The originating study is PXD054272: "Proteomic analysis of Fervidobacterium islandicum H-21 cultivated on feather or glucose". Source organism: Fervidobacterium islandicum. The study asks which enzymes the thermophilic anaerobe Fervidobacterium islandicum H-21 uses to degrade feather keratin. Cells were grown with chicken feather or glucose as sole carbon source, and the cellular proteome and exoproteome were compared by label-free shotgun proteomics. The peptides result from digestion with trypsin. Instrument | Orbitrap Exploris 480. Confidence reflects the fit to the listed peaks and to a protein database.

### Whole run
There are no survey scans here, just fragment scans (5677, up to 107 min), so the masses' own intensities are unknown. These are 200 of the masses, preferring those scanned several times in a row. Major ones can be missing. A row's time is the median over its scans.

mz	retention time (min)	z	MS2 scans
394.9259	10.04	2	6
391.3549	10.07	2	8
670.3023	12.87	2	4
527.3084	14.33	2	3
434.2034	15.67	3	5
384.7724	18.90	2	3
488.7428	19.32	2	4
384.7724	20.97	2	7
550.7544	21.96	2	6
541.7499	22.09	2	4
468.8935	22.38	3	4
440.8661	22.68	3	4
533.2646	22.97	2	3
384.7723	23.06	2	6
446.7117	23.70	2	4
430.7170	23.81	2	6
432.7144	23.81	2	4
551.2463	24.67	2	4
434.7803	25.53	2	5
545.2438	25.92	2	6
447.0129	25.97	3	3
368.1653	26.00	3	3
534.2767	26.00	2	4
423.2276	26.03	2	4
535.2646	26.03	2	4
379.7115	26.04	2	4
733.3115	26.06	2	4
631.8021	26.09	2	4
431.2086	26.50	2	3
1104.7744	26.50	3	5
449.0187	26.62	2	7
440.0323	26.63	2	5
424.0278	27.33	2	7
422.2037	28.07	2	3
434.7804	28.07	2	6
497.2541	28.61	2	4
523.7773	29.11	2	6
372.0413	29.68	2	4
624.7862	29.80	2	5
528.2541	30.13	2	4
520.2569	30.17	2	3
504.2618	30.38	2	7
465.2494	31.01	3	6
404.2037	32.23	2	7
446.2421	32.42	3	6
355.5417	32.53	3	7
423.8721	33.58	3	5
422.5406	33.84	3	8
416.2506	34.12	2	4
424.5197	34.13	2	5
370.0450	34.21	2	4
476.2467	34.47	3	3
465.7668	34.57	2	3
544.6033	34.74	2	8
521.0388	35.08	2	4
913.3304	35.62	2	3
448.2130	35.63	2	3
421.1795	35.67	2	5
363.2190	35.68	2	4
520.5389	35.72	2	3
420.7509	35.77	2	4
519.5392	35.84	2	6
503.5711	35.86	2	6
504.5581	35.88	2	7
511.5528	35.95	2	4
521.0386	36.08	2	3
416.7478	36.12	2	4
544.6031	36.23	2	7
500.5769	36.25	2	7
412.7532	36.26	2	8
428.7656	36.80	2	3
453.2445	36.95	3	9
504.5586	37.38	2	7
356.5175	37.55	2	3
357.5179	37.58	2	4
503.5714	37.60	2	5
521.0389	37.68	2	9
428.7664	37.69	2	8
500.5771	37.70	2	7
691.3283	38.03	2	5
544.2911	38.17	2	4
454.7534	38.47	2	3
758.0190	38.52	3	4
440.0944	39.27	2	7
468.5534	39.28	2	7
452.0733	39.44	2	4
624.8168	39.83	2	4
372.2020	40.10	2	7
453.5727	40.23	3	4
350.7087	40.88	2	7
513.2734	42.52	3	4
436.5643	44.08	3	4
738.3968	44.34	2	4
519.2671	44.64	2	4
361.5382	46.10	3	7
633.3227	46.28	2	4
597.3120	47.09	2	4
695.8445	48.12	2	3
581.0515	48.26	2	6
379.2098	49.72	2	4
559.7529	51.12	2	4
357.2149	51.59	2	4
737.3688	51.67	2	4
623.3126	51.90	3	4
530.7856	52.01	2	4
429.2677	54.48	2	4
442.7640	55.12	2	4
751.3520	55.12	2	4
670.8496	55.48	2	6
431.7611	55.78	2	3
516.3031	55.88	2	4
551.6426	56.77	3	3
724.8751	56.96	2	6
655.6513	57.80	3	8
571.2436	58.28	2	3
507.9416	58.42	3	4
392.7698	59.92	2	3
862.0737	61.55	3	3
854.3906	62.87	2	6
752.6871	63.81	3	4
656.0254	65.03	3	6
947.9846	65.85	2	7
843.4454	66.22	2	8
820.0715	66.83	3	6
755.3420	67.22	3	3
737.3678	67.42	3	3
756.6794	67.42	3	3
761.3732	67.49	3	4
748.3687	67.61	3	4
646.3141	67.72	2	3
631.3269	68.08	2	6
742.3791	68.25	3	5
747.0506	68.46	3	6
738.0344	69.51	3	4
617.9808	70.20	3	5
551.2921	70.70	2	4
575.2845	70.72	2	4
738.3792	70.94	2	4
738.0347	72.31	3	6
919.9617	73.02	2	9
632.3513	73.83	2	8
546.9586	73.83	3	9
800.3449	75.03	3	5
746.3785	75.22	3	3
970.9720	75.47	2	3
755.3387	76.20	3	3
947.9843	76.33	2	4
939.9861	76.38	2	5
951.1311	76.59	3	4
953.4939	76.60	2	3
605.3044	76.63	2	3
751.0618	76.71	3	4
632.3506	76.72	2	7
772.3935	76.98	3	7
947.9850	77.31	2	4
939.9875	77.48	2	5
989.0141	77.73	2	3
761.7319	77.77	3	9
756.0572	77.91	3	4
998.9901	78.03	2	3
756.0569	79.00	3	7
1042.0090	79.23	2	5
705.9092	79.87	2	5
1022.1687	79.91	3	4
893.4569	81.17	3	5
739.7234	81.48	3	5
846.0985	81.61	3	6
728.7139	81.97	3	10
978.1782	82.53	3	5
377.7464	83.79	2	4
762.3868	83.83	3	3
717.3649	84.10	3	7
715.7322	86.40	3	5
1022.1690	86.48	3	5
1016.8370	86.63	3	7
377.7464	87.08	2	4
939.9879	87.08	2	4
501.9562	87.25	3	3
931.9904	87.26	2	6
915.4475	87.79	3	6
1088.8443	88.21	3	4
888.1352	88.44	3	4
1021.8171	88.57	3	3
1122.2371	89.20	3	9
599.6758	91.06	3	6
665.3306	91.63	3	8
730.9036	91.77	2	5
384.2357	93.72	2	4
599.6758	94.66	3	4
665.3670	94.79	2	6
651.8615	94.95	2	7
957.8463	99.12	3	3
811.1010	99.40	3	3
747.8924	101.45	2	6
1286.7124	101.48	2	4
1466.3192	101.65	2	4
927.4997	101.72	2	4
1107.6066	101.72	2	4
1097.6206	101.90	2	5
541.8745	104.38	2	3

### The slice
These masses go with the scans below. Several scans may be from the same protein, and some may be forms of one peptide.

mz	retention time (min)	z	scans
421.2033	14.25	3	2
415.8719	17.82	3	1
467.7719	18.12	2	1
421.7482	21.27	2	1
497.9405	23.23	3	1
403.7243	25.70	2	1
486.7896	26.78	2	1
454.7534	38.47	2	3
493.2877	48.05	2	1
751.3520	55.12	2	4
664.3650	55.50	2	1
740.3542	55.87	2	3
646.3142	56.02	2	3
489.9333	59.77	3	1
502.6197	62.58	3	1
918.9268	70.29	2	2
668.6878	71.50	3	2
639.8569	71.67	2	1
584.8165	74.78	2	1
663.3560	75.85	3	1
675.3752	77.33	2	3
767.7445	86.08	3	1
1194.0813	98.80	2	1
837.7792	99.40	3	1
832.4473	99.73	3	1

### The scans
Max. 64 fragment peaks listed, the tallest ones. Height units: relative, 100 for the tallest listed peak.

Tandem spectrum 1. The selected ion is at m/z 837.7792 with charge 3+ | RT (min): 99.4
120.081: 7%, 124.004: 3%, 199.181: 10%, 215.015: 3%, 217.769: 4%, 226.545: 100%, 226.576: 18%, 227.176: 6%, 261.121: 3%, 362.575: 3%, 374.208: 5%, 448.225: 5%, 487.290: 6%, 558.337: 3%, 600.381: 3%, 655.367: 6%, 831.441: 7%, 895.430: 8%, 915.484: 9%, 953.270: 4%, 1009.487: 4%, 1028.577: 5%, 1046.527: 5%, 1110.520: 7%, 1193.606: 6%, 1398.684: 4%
Interpreted peaks: 895.430 -> y7; 448.225 -> y7++; 1009.487 -> y8; 1110.520 -> y9; 227.176 -> b2; 655.367 -> b6; 915.484 -> b8; 1028.577 -> b9; 261.121 -> y4-NH3++; 831.441 -> y7-CH4SO; 1046.527 -> y9-CH4SO; 1193.606 -> y10-CH4SO; 199.181 -> a2; 374.208 -> internal LPY; 487.290 -> internal LPYI; 600.381 -> internal PYIIL; 120.081 -> imm(F)
Likeliest peptide: ILAEDLPYIILFTNPM[Oxidation]IEAYR
Confidence: 90%
Close rivals: none close

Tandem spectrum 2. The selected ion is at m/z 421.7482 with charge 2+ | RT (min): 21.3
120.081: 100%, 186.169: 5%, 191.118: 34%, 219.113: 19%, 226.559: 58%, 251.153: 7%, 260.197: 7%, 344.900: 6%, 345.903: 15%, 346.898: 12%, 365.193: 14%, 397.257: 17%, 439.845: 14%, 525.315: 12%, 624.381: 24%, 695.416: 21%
Interpreted peaks: 260.197 -> y2; 397.257 -> y3; 525.315 -> y4; 624.381 -> y5; 695.416 -> y6; 219.113 -> b2; 191.118 -> a2; 251.153 -> internal HL; 365.193 -> internal VQH; 120.081 -> imm(F)
Likeliest peptide: FAVQHLK
Confidence: 99%
Close rivals: none close

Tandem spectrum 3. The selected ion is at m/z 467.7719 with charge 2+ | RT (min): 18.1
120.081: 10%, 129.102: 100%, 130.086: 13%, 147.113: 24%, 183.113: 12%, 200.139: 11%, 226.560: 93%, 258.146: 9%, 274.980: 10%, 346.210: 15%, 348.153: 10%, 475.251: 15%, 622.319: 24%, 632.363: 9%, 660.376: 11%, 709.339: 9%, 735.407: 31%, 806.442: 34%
Interpreted peaks: 147.113 -> y1; 346.210 -> y3; 475.251 -> y4; 622.319 -> y5; 735.407 -> y6; 806.442 -> y7; 200.139 -> b2; 660.376 -> b6; 129.102 -> y1-H2O; 130.086 -> y1-NH3; 258.146 -> y2-NH3; 183.113 -> b2-NH3; 120.081 -> imm(F)
Likeliest peptide: KAIFEAQK
Confidence: 99%
Close rivals: none close

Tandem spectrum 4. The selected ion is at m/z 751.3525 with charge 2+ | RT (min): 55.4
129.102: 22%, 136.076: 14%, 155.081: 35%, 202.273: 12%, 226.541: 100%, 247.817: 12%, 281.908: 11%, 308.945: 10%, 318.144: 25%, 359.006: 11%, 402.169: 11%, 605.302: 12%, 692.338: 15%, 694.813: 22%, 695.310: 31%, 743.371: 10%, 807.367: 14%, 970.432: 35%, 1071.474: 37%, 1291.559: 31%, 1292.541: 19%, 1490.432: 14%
Interpreted peaks: 605.302 -> y5; 692.338 -> y6; 807.367 -> y7; 970.432 -> y8; 1071.474 -> y9; 1291.559 -> y11; 694.813 -> y12++; 129.102 -> y1-H2O; 318.144 -> internal PGY; 136.076 -> imm(Y); 695.310 -> y12++ M+1
Likeliest peptide: IPGYTYDSTGWNK
Confidence: 99%
Close rivals: none close

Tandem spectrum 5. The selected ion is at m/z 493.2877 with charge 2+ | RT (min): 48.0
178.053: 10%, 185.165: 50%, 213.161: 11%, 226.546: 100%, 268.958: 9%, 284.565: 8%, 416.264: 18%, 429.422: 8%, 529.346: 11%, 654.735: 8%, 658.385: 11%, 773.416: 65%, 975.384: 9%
Interpreted peaks: 416.264 -> y4; 529.346 -> y5; 658.385 -> y6; 773.416 -> y7; 213.161 -> b2; 185.165 -> a2
Likeliest peptide: LVDEIGIAR
Confidence: 99%
Close rivals: none close

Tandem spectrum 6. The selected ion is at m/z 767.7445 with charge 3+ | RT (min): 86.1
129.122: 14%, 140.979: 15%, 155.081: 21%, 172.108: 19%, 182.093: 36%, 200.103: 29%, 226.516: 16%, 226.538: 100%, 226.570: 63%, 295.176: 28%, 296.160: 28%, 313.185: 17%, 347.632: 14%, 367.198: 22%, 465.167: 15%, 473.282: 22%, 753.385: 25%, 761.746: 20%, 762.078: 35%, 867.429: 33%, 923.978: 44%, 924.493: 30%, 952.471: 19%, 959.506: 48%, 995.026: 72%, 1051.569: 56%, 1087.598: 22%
Interpreted peaks: 473.282 -> y4; 753.385 -> y12++; 867.429 -> y14++; 923.978 -> y15++; 959.506 -> y16++; 995.026 -> y17++; 1051.569 -> y18++; 200.103 -> b2; 313.185 -> b3; 182.093 -> b2-H2O; 295.176 -> b3-H2O; 296.160 -> b3-NH3; 367.198 -> b4-NH3; 172.108 -> a2; 761.746 -> prec-H2O+++; 762.078 -> prec-NH3+++
Likeliest peptide: QALAALIDRDFIC[Carbamidomethyl]NQVLQGR
Confidence: 90%
Close rivals: none close

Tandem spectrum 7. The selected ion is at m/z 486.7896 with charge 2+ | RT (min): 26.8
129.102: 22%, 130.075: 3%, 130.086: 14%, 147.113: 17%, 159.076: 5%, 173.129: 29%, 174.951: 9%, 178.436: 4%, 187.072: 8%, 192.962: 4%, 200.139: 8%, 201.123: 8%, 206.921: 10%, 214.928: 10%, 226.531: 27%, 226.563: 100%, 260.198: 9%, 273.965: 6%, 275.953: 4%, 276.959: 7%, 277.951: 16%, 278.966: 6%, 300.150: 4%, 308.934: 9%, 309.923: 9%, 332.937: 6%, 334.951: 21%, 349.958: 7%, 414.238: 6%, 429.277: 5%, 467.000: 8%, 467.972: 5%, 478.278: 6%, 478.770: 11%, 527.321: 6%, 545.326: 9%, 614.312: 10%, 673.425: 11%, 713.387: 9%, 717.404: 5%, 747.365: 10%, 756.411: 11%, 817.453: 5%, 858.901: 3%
Interpreted peaks: 147.113 -> y1; 260.198 -> y2; 545.326 -> y5; 673.425 -> y6; 429.277 -> y8++; 187.072 -> b2; 300.150 -> b3; 614.312 -> b6; 713.387 -> b7; 129.102 -> y1-H2O; 130.086 -> y1-NH3; 527.321 -> y5-H2O; 159.076 -> a2; 478.278 -> prec-NH3++; 414.238 -> internal KDAV
Likeliest peptide: DAIKDAVIK
Confidence: 99%
Close rivals: none close

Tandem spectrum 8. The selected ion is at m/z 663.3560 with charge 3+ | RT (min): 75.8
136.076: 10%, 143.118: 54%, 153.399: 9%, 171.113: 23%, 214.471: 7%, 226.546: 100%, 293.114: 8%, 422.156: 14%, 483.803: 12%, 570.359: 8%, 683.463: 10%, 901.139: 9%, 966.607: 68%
Interpreted peaks: 683.463 -> y6; 966.607 -> y9; 483.803 -> y9++; 171.113 -> b2; 143.118 -> a2; 293.114 -> internal YE; 422.156 -> internal YEE; 136.076 -> imm(Y)
Likeliest peptide: GIEMAYEEVPSVLGRPIK
Confidence: 60%
Close rivals: none close

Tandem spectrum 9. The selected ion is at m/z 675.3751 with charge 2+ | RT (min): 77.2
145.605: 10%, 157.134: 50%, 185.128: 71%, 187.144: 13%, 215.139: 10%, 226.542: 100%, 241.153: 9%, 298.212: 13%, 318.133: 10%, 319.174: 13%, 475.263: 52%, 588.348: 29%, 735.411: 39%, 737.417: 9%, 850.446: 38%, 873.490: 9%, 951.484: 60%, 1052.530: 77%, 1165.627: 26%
Interpreted peaks: 319.174 -> y3; 475.263 -> y5; 588.348 -> y6; 735.411 -> y7; 850.446 -> y8; 951.484 -> y9; 1052.530 -> y10; 1165.627 -> y11; 185.128 -> b2; 298.212 -> b3; 157.134 -> a2; 187.144 -> internal LT-CO; 215.139 -> internal LT
Likeliest peptide: ALLTTDFIGVSGR
Confidence: 99%
Close rivals: none close

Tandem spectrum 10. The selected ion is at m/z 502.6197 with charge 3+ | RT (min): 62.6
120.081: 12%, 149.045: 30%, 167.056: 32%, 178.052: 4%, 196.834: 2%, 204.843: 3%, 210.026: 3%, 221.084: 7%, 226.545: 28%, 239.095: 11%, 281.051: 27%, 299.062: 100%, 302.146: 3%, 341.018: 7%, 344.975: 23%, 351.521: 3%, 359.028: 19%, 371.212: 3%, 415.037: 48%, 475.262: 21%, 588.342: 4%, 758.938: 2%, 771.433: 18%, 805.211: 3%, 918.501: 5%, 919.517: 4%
Interpreted peaks: 475.262 -> y5; 588.342 -> y6; 771.433 -> b7; 918.501 -> b8; 302.146 -> y3-NH3; 120.081 -> imm(F)
Likeliest peptide: RALLTTDFIGVSGR
Confidence: 60%
Close rivals: none close

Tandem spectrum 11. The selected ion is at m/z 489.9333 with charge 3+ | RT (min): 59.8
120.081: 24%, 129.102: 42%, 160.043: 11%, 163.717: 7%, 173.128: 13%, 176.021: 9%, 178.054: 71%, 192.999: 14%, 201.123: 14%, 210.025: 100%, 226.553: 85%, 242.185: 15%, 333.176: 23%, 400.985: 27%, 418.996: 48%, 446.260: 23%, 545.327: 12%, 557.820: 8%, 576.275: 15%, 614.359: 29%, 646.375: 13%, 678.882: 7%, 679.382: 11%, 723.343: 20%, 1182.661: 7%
Interpreted peaks: 333.176 -> y3; 446.260 -> y4; 545.327 -> y5; 646.375 -> y6; 576.275 -> b5; 723.343 -> b6; 120.081 -> imm(F)
Likeliest peptide: NGKFEFVTVIKGE
Confidence: 99%
Close rivals: none close

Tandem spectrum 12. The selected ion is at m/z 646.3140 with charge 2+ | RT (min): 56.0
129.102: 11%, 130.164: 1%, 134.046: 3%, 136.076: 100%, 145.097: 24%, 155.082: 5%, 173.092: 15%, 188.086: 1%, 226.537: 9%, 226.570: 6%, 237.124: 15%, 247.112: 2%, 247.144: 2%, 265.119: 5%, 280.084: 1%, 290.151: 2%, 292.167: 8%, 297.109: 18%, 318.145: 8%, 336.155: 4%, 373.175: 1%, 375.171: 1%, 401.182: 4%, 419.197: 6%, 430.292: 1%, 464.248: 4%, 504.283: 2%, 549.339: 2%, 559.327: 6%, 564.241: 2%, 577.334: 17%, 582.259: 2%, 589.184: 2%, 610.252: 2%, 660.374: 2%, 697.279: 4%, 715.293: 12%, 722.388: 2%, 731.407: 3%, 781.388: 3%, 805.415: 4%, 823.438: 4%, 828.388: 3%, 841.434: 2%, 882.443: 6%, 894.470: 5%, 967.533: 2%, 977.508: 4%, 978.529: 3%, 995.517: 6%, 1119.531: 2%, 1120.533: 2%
Interpreted peaks: 134.046 -> y1; 297.109 -> y2; 715.293 -> y6; 1119.531 -> y9; 173.092 -> b2; 336.155 -> b3; 464.248 -> b4; 577.334 -> b5; 731.407 -> b7; 894.470 -> b8; 995.517 -> b9; 697.279 -> y6-H2O; 155.082 -> b2-H2O; 318.145 -> b3-H2O; 559.327 -> b5-H2O; 977.508 -> b9-H2O; 145.097 -> a2; 549.339 -> a5; 237.124 -> internal YT-CO; 265.119 -> internal YT; 292.167 -> internal YK; 582.259 -> internal PGYTY; 136.076 -> imm(Y); 1120.533 -> y9 M+1
Likeliest peptide: TAYKIPGYTYD
Confidence: 99%
Close rivals: none close

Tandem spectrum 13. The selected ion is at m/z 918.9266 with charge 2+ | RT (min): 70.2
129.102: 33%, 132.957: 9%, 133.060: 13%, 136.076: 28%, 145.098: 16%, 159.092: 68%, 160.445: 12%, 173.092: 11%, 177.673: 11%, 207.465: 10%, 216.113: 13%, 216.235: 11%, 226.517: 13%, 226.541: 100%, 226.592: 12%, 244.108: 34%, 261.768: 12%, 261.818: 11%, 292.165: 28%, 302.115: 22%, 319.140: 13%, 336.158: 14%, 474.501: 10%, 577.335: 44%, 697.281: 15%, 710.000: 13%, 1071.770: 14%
Against scan 12, the neutral mass is about 545.23 Da heavier. The peaks in common include scan 12's b2, b3 and b5.
Interpreted peaks: 133.060 -> y1; 319.140 -> y2; 173.092 -> b2; 336.158 -> b3; 577.335 -> b5; 302.115 -> y2-NH3; 145.098 -> a2; 697.281 -> internal PGYTYD; 136.076 -> imm(Y); 159.092 -> imm(W)
Likeliest peptide: TAYKIPGYTYDSTGWN
Confidence: 90%
Close rivals: none close

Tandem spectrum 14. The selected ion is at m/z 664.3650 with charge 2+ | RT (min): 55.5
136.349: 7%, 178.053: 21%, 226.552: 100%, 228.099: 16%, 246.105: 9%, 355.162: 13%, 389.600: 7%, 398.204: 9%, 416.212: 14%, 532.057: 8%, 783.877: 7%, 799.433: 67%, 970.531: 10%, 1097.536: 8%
Interpreted peaks: 799.433 -> y8; 246.105 -> b3; 416.212 -> b5; 228.099 -> b3-H2O; 398.204 -> b5-H2O; 355.162 -> internal PGAE
Likeliest peptide: SSALGIPGAEIANK
Confidence: 60%
Close rivals: none close

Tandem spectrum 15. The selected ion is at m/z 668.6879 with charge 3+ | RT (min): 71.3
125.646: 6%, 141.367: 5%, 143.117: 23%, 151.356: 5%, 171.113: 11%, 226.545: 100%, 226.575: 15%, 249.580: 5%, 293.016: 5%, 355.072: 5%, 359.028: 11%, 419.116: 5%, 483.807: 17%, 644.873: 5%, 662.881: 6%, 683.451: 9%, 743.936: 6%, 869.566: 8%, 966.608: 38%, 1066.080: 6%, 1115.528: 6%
Interpreted peaks: 683.451 -> y6; 966.608 -> y9; 483.807 -> y9++; 171.113 -> b2; 143.117 -> a2
Likeliest peptide: GIEM[Oxidation]AYEEVPSVLGRPIK
Confidence: 60%
Close rivals: none close

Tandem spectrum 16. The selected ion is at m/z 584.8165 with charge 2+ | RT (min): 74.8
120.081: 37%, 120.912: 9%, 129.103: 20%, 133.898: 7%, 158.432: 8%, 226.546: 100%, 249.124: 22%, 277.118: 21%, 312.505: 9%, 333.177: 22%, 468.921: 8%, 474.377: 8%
Interpreted peaks: 333.177 -> y3; 277.118 -> b2; 249.124 -> a2; 120.081 -> imm(F)
Likeliest peptide: FEFVTVIKGE
Confidence: 60%
Close rivals: none close

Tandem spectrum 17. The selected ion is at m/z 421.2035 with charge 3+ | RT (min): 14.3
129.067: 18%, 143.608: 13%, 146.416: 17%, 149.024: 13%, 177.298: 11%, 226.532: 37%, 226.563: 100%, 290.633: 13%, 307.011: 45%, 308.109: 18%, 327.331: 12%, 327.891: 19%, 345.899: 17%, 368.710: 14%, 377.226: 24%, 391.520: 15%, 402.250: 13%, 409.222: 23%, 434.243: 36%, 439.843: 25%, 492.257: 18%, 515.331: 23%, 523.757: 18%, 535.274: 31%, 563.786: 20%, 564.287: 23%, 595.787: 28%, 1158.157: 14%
Interpreted peaks: 409.222 -> y6++; 523.757 -> y8++; 595.787 -> y10++; 129.067 -> b2; 563.786 -> y10-CH4SO++; 564.287 -> y10-CH4SO++ M+1
Likeliest peptide: AGSDNPEM[Oxidation]IRR
Confidence: 90%
Close rivals: none close

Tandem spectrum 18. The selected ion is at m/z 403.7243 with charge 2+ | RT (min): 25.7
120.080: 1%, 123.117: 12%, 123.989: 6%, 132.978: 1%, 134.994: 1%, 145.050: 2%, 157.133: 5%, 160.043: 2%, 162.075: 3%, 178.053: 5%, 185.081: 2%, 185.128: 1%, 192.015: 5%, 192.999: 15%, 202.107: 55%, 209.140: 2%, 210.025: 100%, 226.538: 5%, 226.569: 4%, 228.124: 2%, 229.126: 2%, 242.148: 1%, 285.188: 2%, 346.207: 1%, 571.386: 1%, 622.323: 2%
Interpreted peaks: 346.207 -> y3; 622.323 -> y5; 185.128 -> b2; 229.126 -> y4-H2O++; 157.133 -> a2; 120.080 -> imm(F)
Likeliest peptide: AIFEAQK
Confidence: 75%
Close rivals: none close

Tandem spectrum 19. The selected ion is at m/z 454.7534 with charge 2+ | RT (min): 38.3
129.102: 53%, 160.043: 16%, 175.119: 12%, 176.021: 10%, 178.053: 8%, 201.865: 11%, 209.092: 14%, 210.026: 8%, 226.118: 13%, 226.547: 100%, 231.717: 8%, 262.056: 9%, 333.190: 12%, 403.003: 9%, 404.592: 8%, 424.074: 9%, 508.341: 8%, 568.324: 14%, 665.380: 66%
Interpreted peaks: 175.119 -> y1; 568.324 -> y4; 665.380 -> y5; 333.190 -> y5++; 226.118 -> b2-H2O
Likeliest peptide: DKPFVFR
Confidence: 95%
Close rivals: none close

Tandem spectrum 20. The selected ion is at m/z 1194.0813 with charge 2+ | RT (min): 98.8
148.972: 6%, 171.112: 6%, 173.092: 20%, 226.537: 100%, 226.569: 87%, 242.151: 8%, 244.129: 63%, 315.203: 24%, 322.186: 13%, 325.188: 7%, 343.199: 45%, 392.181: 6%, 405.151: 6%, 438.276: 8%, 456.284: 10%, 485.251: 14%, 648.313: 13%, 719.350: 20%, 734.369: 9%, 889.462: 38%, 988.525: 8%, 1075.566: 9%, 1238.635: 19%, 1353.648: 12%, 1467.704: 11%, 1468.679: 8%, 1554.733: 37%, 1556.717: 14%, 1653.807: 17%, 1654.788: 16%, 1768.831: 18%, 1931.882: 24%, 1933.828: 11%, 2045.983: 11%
Interpreted peaks: 322.186 -> y2; 485.251 -> y3; 648.313 -> y4; 719.350 -> y5; 889.462 -> y7; 988.525 -> y8; 1075.566 -> y9; 1238.635 -> y10; 1353.648 -> y11; 1467.704 -> y12; 1554.733 -> y13; 1653.807 -> y14; 1768.831 -> y15; 1931.882 -> y16; 173.092 -> b2; 244.129 -> b3; 343.199 -> b4; 456.284 -> b5; 734.369 -> b7; 325.188 -> b4-H2O; 438.276 -> b5-H2O; 315.203 -> a4; 171.112 -> internal AV; 242.151 -> internal AAV; 392.181 -> internal IYD
Likeliest peptide: TAAVIYDVSNDYSVGLAYYFR
Confidence: 99%
Close rivals: none close

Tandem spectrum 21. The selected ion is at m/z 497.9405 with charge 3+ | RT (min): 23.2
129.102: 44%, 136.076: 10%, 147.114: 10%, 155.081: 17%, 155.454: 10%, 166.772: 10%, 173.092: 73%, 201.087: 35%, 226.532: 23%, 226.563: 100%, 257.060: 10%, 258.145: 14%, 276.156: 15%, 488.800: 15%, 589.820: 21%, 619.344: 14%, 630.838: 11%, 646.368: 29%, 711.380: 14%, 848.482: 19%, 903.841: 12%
Interpreted peaks: 147.114 -> y1; 276.156 -> y2; 619.344 -> y5; 848.482 -> y7; 488.800 -> y8++; 589.820 -> y10++; 646.368 -> y11++; 201.087 -> b2; 129.102 -> y1-H2O; 258.145 -> y2-H2O; 173.092 -> a2
Likeliest peptide: AELSDKTKPFVEK
Confidence: 99%
Close rivals: none close

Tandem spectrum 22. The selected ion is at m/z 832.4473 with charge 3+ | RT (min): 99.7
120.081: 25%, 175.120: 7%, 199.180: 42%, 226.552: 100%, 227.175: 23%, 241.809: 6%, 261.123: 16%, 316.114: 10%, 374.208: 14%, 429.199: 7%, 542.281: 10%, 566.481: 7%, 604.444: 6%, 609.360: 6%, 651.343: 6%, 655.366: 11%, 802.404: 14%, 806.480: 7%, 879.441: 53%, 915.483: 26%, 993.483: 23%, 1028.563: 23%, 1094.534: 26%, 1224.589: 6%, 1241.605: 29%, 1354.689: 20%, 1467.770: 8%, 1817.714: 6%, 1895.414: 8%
Compared with scan 1, this peptide measures about 16.00 Da lighter. Shared peaks include that scan's b2, b6, b8 and b9. Shifted by that mass: scan 1's y7 to 879.441, y8 to 993.483, y9 to 1094.534.
Interpreted peaks: 175.120 -> y1; 651.343 -> y5; 879.441 -> y7; 993.483 -> y8; 1094.534 -> y9; 1241.605 -> y10; 1354.689 -> y11; 1467.770 -> y12; 227.175 -> b2; 542.281 -> b5; 655.366 -> b6; 915.483 -> b8; 1028.563 -> b9; 261.123 -> y4-NH3++; 1224.589 -> y10-NH3; 199.180 -> a2; 316.114 -> internal AED; 374.208 -> internal LPY; 429.199 -> internal LAED; 120.081 -> imm(F)
Likeliest peptide: ILAEDLPYIILFTNPMIEAYR
Confidence: 99%
Close rivals: none close

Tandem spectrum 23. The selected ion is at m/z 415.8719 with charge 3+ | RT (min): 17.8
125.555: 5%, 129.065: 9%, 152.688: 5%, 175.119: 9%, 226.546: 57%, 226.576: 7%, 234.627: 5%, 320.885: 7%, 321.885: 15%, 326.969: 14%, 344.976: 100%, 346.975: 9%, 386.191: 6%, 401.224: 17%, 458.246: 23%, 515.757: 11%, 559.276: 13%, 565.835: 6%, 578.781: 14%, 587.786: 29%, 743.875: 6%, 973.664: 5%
Against scan 17, the neutral mass is about 15.99 Da lighter. The peaks in common include scan 17's b2. Shifted by that mass, divided by the ion's charge: scan 17's y6++ to 401.224, y8++ to 515.757, y10++ to 587.786.
Interpreted peaks: 175.119 -> y1; 401.224 -> y6++; 458.246 -> y7++; 515.757 -> y8++; 559.276 -> y9++; 587.786 -> y10++; 129.065 -> b2; 578.781 -> y10-H2O++
Likeliest peptide: AGSDNPEMIRR
Confidence: 99%
Close rivals: none close

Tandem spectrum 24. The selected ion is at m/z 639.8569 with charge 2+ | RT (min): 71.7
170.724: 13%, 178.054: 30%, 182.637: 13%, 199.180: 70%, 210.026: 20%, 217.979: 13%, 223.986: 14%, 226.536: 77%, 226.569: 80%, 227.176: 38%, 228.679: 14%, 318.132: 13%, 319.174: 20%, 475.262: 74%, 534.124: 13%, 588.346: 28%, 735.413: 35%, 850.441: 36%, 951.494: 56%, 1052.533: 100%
Relative to scan 9, this peptide measures about 71.04 Da lighter. The peaks in common include that scan's y3, y5, y6, y7, y8, y9 and y10. Shifted by that mass: that scan's b3 to 227.176 (b2 here).
Interpreted peaks: 319.174 -> y3; 475.262 -> y5; 588.346 -> y6; 735.413 -> y7; 850.441 -> y8; 951.494 -> y9; 1052.533 -> y10; 227.176 -> b2; 199.180 -> a2; 318.132 -> internal TTD
Likeliest peptide: LLTTDFIGVSGR
Confidence: 99%
Close rivals: none close

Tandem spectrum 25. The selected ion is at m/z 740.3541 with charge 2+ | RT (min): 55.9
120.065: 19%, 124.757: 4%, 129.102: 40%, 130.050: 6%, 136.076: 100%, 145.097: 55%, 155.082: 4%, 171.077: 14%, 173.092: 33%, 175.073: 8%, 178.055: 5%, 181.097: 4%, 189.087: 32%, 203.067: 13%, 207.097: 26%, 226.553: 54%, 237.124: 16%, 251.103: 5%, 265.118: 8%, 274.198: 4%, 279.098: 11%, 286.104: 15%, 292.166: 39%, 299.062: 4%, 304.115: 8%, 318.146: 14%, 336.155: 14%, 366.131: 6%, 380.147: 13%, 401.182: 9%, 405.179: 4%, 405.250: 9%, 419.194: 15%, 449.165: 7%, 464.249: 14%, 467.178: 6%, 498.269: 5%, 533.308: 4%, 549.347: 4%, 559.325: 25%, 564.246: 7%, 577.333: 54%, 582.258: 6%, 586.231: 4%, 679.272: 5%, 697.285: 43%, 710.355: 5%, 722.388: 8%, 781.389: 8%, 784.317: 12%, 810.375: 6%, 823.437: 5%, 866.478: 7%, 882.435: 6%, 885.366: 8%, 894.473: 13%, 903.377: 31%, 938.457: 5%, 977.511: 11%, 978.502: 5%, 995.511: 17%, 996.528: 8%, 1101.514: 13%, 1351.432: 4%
Relative to scan 12, this peptide measures about 188.08 Da heavier. Recurring here: scan 12's b2, b3, b4, b5, b8 and b9. Shifted by that mass: scan 12's y6 to 903.377 (y8 here).
Interpreted peaks: 120.065 -> y1; 207.097 -> y2; 586.231 -> y5; 903.377 -> y8; 173.092 -> b2; 336.155 -> b3; 464.249 -> b4; 577.333 -> b5; 894.473 -> b8; 995.511 -> b9; 189.087 -> y2-H2O; 304.115 -> y3-H2O; 467.178 -> y4-H2O; 885.366 -> y8-H2O; 155.082 -> b2-H2O; 318.146 -> b3-H2O; 559.325 -> b5-H2O; 977.511 -> b9-H2O; 145.097 -> a2; 866.478 -> a8; 175.073 -> internal DS-CO; 203.067 -> internal DS; 237.124 -> internal YT-CO; 251.103 -> internal YD-CO; 265.118 -> internal YT; 279.098 -> internal YD; 292.166 -> internal YK; 366.131 -> internal YDS; 380.147 -> internal TYD; 405.250 -> internal YKI; 419.194 -> internal PGYT; 582.258 -> internal PGYTY; 697.285 -> internal PGYTYD; 136.076 -> imm(Y)
Likeliest peptide: TAYKIPGYTYDST
Confidence: 99%
Close rivals: none close

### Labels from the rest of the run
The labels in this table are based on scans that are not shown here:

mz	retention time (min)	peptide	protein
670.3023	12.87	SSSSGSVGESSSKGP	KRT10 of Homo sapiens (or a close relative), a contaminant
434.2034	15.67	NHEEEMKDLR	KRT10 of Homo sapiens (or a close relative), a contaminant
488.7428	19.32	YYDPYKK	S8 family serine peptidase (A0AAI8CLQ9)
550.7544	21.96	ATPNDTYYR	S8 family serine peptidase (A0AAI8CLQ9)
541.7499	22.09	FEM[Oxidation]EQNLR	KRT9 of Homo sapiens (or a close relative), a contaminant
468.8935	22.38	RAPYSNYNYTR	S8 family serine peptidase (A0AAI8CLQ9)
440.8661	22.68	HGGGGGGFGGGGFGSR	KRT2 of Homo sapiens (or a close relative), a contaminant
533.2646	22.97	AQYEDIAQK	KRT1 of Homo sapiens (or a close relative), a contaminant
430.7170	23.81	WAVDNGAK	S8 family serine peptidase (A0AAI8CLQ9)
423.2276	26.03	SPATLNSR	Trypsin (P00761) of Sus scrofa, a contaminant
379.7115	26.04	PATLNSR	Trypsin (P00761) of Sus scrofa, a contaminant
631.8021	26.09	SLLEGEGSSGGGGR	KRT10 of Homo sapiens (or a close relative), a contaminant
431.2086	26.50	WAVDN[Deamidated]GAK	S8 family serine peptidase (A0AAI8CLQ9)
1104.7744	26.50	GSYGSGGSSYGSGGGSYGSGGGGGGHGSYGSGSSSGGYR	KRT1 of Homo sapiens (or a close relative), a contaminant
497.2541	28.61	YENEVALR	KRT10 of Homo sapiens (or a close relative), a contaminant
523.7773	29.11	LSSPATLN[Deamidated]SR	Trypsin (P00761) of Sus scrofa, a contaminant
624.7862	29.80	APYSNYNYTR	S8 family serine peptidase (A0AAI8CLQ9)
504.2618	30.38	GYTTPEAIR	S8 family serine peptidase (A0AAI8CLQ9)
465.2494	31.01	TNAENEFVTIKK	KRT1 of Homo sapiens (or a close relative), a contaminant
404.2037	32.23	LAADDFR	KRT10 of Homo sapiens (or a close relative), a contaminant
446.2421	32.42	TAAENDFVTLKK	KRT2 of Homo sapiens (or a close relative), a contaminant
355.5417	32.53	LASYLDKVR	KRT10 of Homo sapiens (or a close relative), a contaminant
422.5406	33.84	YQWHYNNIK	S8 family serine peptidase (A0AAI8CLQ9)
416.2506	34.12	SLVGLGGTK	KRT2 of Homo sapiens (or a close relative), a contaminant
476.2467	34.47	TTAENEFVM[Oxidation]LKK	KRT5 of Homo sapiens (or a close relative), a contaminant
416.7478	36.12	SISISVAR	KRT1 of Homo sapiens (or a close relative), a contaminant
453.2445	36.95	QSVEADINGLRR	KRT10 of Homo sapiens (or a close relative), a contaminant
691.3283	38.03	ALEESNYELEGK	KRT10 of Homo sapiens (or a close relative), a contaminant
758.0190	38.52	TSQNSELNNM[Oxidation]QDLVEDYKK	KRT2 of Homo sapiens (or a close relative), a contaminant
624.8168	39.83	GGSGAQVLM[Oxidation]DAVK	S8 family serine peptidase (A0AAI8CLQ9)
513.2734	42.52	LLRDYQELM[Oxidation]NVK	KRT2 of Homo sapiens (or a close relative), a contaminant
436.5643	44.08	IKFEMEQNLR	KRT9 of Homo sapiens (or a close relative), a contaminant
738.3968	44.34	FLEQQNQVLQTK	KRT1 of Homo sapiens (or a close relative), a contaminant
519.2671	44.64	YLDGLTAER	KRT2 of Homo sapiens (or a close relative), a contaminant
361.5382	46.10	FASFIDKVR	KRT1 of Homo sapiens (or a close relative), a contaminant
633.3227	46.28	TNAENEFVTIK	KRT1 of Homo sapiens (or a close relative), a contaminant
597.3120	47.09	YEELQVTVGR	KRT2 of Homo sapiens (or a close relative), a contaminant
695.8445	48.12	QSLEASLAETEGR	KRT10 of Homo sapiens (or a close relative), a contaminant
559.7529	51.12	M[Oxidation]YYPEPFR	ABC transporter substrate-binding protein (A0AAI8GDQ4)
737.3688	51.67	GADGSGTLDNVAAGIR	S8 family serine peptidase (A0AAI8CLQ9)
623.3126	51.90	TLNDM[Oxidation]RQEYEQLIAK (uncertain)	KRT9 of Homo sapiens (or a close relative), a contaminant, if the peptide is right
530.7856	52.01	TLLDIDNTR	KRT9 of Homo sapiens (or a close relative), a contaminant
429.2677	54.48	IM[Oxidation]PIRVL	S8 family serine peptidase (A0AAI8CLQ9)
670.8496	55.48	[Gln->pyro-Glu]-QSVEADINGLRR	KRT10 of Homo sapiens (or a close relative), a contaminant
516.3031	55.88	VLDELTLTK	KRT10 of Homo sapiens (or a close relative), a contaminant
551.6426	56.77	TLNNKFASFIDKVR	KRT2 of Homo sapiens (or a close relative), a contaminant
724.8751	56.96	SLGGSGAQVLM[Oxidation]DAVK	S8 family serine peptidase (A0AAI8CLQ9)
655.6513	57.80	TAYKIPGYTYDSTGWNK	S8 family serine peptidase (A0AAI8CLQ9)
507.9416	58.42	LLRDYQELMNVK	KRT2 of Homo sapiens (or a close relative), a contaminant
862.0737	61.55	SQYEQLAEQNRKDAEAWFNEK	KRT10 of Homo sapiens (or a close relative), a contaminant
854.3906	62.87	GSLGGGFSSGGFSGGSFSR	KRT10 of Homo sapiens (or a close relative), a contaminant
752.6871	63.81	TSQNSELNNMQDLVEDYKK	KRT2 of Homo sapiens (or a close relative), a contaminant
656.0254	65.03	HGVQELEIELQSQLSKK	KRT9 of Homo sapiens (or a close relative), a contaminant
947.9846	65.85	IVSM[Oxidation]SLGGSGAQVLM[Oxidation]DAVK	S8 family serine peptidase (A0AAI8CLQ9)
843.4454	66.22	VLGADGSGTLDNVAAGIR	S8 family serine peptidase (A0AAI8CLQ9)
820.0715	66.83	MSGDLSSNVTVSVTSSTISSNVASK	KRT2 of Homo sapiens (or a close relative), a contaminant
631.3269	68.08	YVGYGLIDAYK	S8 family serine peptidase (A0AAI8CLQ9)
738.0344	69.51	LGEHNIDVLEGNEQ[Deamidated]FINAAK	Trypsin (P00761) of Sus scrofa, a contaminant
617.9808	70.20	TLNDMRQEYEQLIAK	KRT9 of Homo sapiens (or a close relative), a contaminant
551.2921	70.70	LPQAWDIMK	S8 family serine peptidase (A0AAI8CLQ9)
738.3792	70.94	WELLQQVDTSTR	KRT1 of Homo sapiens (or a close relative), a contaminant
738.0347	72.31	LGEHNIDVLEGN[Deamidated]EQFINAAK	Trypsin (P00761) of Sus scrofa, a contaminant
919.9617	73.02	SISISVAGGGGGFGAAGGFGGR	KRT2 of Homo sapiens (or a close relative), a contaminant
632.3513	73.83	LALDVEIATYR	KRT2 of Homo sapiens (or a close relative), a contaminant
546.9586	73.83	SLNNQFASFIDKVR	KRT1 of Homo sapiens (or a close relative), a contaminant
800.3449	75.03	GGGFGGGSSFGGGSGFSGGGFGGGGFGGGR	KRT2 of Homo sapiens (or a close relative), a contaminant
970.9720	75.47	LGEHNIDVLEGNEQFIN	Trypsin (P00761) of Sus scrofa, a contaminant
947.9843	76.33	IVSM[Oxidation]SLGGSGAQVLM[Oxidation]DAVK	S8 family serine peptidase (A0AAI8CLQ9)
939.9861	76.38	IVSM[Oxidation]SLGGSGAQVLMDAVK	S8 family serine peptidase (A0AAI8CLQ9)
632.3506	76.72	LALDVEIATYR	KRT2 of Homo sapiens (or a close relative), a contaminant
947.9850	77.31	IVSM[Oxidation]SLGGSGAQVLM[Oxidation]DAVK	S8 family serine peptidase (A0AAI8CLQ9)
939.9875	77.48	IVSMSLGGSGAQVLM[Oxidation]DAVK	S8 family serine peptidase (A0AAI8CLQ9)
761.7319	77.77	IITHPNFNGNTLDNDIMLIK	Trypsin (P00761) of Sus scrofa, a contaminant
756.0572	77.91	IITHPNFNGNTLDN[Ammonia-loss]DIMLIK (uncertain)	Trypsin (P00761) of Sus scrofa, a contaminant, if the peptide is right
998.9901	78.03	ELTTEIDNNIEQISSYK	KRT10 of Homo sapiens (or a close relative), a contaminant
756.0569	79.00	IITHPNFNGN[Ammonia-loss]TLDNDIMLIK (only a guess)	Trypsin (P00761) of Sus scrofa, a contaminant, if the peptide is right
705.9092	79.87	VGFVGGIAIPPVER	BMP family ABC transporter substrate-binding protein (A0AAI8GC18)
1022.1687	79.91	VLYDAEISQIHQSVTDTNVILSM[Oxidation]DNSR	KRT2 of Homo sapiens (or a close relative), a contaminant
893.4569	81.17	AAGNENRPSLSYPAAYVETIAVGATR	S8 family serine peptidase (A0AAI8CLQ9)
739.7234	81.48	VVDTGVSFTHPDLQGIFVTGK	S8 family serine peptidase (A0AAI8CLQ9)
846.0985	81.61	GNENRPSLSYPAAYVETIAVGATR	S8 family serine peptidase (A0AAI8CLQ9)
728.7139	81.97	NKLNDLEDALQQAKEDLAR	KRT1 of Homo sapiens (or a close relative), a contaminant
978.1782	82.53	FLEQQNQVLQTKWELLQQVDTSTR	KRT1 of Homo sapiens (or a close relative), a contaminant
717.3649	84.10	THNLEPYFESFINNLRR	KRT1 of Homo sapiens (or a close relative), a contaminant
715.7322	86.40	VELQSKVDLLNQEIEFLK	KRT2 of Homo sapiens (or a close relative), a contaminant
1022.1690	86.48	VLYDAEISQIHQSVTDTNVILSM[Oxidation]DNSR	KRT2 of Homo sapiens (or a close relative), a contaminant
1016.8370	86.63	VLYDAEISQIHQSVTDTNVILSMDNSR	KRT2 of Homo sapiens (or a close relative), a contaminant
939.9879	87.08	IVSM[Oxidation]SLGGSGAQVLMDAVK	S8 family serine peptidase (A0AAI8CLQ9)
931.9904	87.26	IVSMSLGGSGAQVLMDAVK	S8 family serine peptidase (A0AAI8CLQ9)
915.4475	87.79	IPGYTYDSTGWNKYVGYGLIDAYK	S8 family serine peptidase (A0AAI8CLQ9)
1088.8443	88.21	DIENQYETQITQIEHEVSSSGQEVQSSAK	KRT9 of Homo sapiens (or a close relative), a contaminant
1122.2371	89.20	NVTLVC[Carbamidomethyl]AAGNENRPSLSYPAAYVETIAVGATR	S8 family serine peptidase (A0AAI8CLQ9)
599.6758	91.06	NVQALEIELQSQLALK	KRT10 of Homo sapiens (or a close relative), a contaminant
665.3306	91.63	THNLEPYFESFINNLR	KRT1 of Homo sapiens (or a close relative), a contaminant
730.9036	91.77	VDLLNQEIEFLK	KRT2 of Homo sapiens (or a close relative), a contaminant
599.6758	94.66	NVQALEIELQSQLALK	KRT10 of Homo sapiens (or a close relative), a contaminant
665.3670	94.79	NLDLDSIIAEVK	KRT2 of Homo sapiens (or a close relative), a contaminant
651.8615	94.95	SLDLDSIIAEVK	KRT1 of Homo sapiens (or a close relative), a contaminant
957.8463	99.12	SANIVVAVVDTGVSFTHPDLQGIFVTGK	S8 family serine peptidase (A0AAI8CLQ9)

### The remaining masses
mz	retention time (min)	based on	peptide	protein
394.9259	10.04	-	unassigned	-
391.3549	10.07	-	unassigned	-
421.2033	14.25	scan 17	AGSDNPEM[Oxidation]IRR	ABC transporter substrate-binding protein (A0AAI8GDN4)
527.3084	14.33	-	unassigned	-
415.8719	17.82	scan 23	AGSDNPEMIRR	ABC transporter substrate-binding protein (A0AAI8GDN4)
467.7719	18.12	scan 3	KAIFEAQK	ABC transporter substrate-binding protein (A0AAI8CMD8)
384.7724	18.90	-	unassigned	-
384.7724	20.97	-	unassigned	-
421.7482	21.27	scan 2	FAVQHLK	ABC transporter substrate-binding protein (A0AAI8GDN4)
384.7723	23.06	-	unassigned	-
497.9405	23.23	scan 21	AELSDKTKPFVEK	ABC transporter substrate-binding protein (A0AAI8GDN4)
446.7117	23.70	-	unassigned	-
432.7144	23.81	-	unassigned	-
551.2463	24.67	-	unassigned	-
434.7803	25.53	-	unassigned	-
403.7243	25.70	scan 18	AIFEAQK (uncertain)	ABC transporter substrate-binding protein (A0AAI8CMD8), if the peptide is right
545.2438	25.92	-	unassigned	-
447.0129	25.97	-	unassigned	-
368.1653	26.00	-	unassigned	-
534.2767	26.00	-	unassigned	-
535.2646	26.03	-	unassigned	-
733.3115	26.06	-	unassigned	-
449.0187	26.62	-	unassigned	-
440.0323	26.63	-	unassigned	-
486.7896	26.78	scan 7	DAIKDAVIK	ABC transporter substrate-binding protein (A0AAI8GDN4)
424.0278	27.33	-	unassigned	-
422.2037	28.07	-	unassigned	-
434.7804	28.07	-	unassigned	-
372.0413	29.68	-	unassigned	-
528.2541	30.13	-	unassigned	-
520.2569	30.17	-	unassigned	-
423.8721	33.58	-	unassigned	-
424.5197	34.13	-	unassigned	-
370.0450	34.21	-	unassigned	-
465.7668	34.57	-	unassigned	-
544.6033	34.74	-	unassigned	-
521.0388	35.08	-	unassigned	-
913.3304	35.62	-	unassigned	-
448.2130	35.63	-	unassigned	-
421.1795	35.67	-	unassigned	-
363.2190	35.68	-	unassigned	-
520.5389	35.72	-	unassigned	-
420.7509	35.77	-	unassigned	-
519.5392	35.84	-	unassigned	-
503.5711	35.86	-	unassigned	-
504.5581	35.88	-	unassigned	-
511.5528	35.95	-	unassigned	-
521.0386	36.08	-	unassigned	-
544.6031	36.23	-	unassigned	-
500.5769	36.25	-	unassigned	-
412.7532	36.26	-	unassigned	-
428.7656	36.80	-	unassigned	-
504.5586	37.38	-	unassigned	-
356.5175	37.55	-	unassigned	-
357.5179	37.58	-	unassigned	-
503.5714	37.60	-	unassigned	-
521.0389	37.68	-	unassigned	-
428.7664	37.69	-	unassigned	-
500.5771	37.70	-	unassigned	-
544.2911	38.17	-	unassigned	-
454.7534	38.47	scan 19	DKPFVFR	ABC transporter substrate-binding protein (A0AAI8GDN4)
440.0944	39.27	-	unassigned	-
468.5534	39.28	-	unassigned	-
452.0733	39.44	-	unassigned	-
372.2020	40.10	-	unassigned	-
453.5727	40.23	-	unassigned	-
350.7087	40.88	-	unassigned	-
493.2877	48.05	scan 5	LVDEIGIAR	Uncharacterized protein (A0AAI8CMV1)
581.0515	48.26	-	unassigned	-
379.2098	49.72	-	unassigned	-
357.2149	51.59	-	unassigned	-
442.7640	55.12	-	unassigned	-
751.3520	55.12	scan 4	IPGYTYDSTGWNK	S8 family serine peptidase (A0AAI8CLQ9)
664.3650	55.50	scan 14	SSALGIPGAEIANK (uncertain)	ABC transporter substrate-binding protein (A0AAI8GDN4), if the peptide is right
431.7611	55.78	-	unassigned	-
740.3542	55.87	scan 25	TAYKIPGYTYDST	S8 family serine peptidase (A0AAI8CLQ9)
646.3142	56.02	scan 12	TAYKIPGYTYD	S8 family serine peptidase (A0AAI8CLQ9)
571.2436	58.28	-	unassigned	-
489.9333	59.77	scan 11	NGKFEFVTVIKGE	ABC transporter substrate-binding protein (A0AAI8GDN4)
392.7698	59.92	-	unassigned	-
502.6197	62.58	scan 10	RALLTTDFIGVSGR (uncertain)	ABC transporter substrate-binding protein (A0AAI8GDN4), if the peptide is right
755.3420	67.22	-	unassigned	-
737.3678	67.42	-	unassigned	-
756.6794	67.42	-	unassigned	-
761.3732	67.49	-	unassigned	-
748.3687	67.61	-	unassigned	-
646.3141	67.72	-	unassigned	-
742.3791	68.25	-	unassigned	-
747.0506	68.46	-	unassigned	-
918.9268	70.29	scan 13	TAYKIPGYTYDSTGWN	S8 family serine peptidase (A0AAI8CLQ9)
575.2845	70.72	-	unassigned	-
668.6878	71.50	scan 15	GIEM[Oxidation]AYEEVPSVLGRPIK (uncertain)	ABC transporter substrate-binding protein (A0AAI8GDN4), if the peptide is right
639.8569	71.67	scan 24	LLTTDFIGVSGR	ABC transporter substrate-binding protein (A0AAI8GDN4)
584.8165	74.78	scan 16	FEFVTVIKGE (uncertain)	ABC transporter substrate-binding protein (A0AAI8GDN4), if the peptide is right
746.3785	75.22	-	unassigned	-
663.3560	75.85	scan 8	GIEMAYEEVPSVLGRPIK (uncertain)	ABC transporter substrate-binding protein (A0AAI8GDN4), if the peptide is right
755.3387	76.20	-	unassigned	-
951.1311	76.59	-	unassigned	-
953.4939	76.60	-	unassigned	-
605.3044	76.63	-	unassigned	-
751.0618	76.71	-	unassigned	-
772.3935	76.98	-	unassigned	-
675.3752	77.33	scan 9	ALLTTDFIGVSGR	ABC transporter substrate-binding protein (A0AAI8GDN4)
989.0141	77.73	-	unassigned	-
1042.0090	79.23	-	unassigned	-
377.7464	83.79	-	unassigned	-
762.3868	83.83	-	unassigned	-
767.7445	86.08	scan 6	QALAALIDRDFIC[Carbamidomethyl]NQVLQGR	ABC transporter substrate-binding protein (A0AAI8CMD8)
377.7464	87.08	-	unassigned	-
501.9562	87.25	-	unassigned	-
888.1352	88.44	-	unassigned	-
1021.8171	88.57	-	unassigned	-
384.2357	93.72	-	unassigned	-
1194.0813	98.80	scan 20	TAAVIYDVSNDYSVGLAYYFR	ABC transporter substrate-binding protein (A0AAI8GDN4)
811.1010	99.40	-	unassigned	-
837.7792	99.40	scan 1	ILAEDLPYIILFTNPM[Oxidation]IEAYR	ABC transporter substrate-binding protein (A0AAI8CMD8)
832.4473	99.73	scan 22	ILAEDLPYIILFTNPMIEAYR	ABC transporter substrate-binding protein (A0AAI8CMD8)
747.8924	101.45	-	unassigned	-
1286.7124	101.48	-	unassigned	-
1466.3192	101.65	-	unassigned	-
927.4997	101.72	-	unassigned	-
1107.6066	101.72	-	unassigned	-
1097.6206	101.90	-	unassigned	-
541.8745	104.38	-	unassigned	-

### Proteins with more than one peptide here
- Scans 1, 3, 6 and 22: 3 peptides of ABC transporter substrate-binding protein (NA23_07355, A0AAI8CMD8). These scans cover residues 340-359 and 548-576 of its 604 residues. Scan 18 may belong here too.
- Scans 2, 7, 9, 11, 17, 19, 20, 21, 23 and 24: 9 peptides of ABC transporter substrate-binding protein (NA23_10120, A0AAI8GDN4). These scans cover residues 127-133, 148-154, 157-177, 276-288, 318-341, 349-357 and 361-373 of its 373 residues. Scans 8, 10, 14, 15 and 16 may belong here too.
- Scans 4, 12, 13 and 25: 4 peptides of S8 family serine peptidase (NA23_05775, A0AAI8CLQ9). These scans cover residues 408-424 of its 439 residues.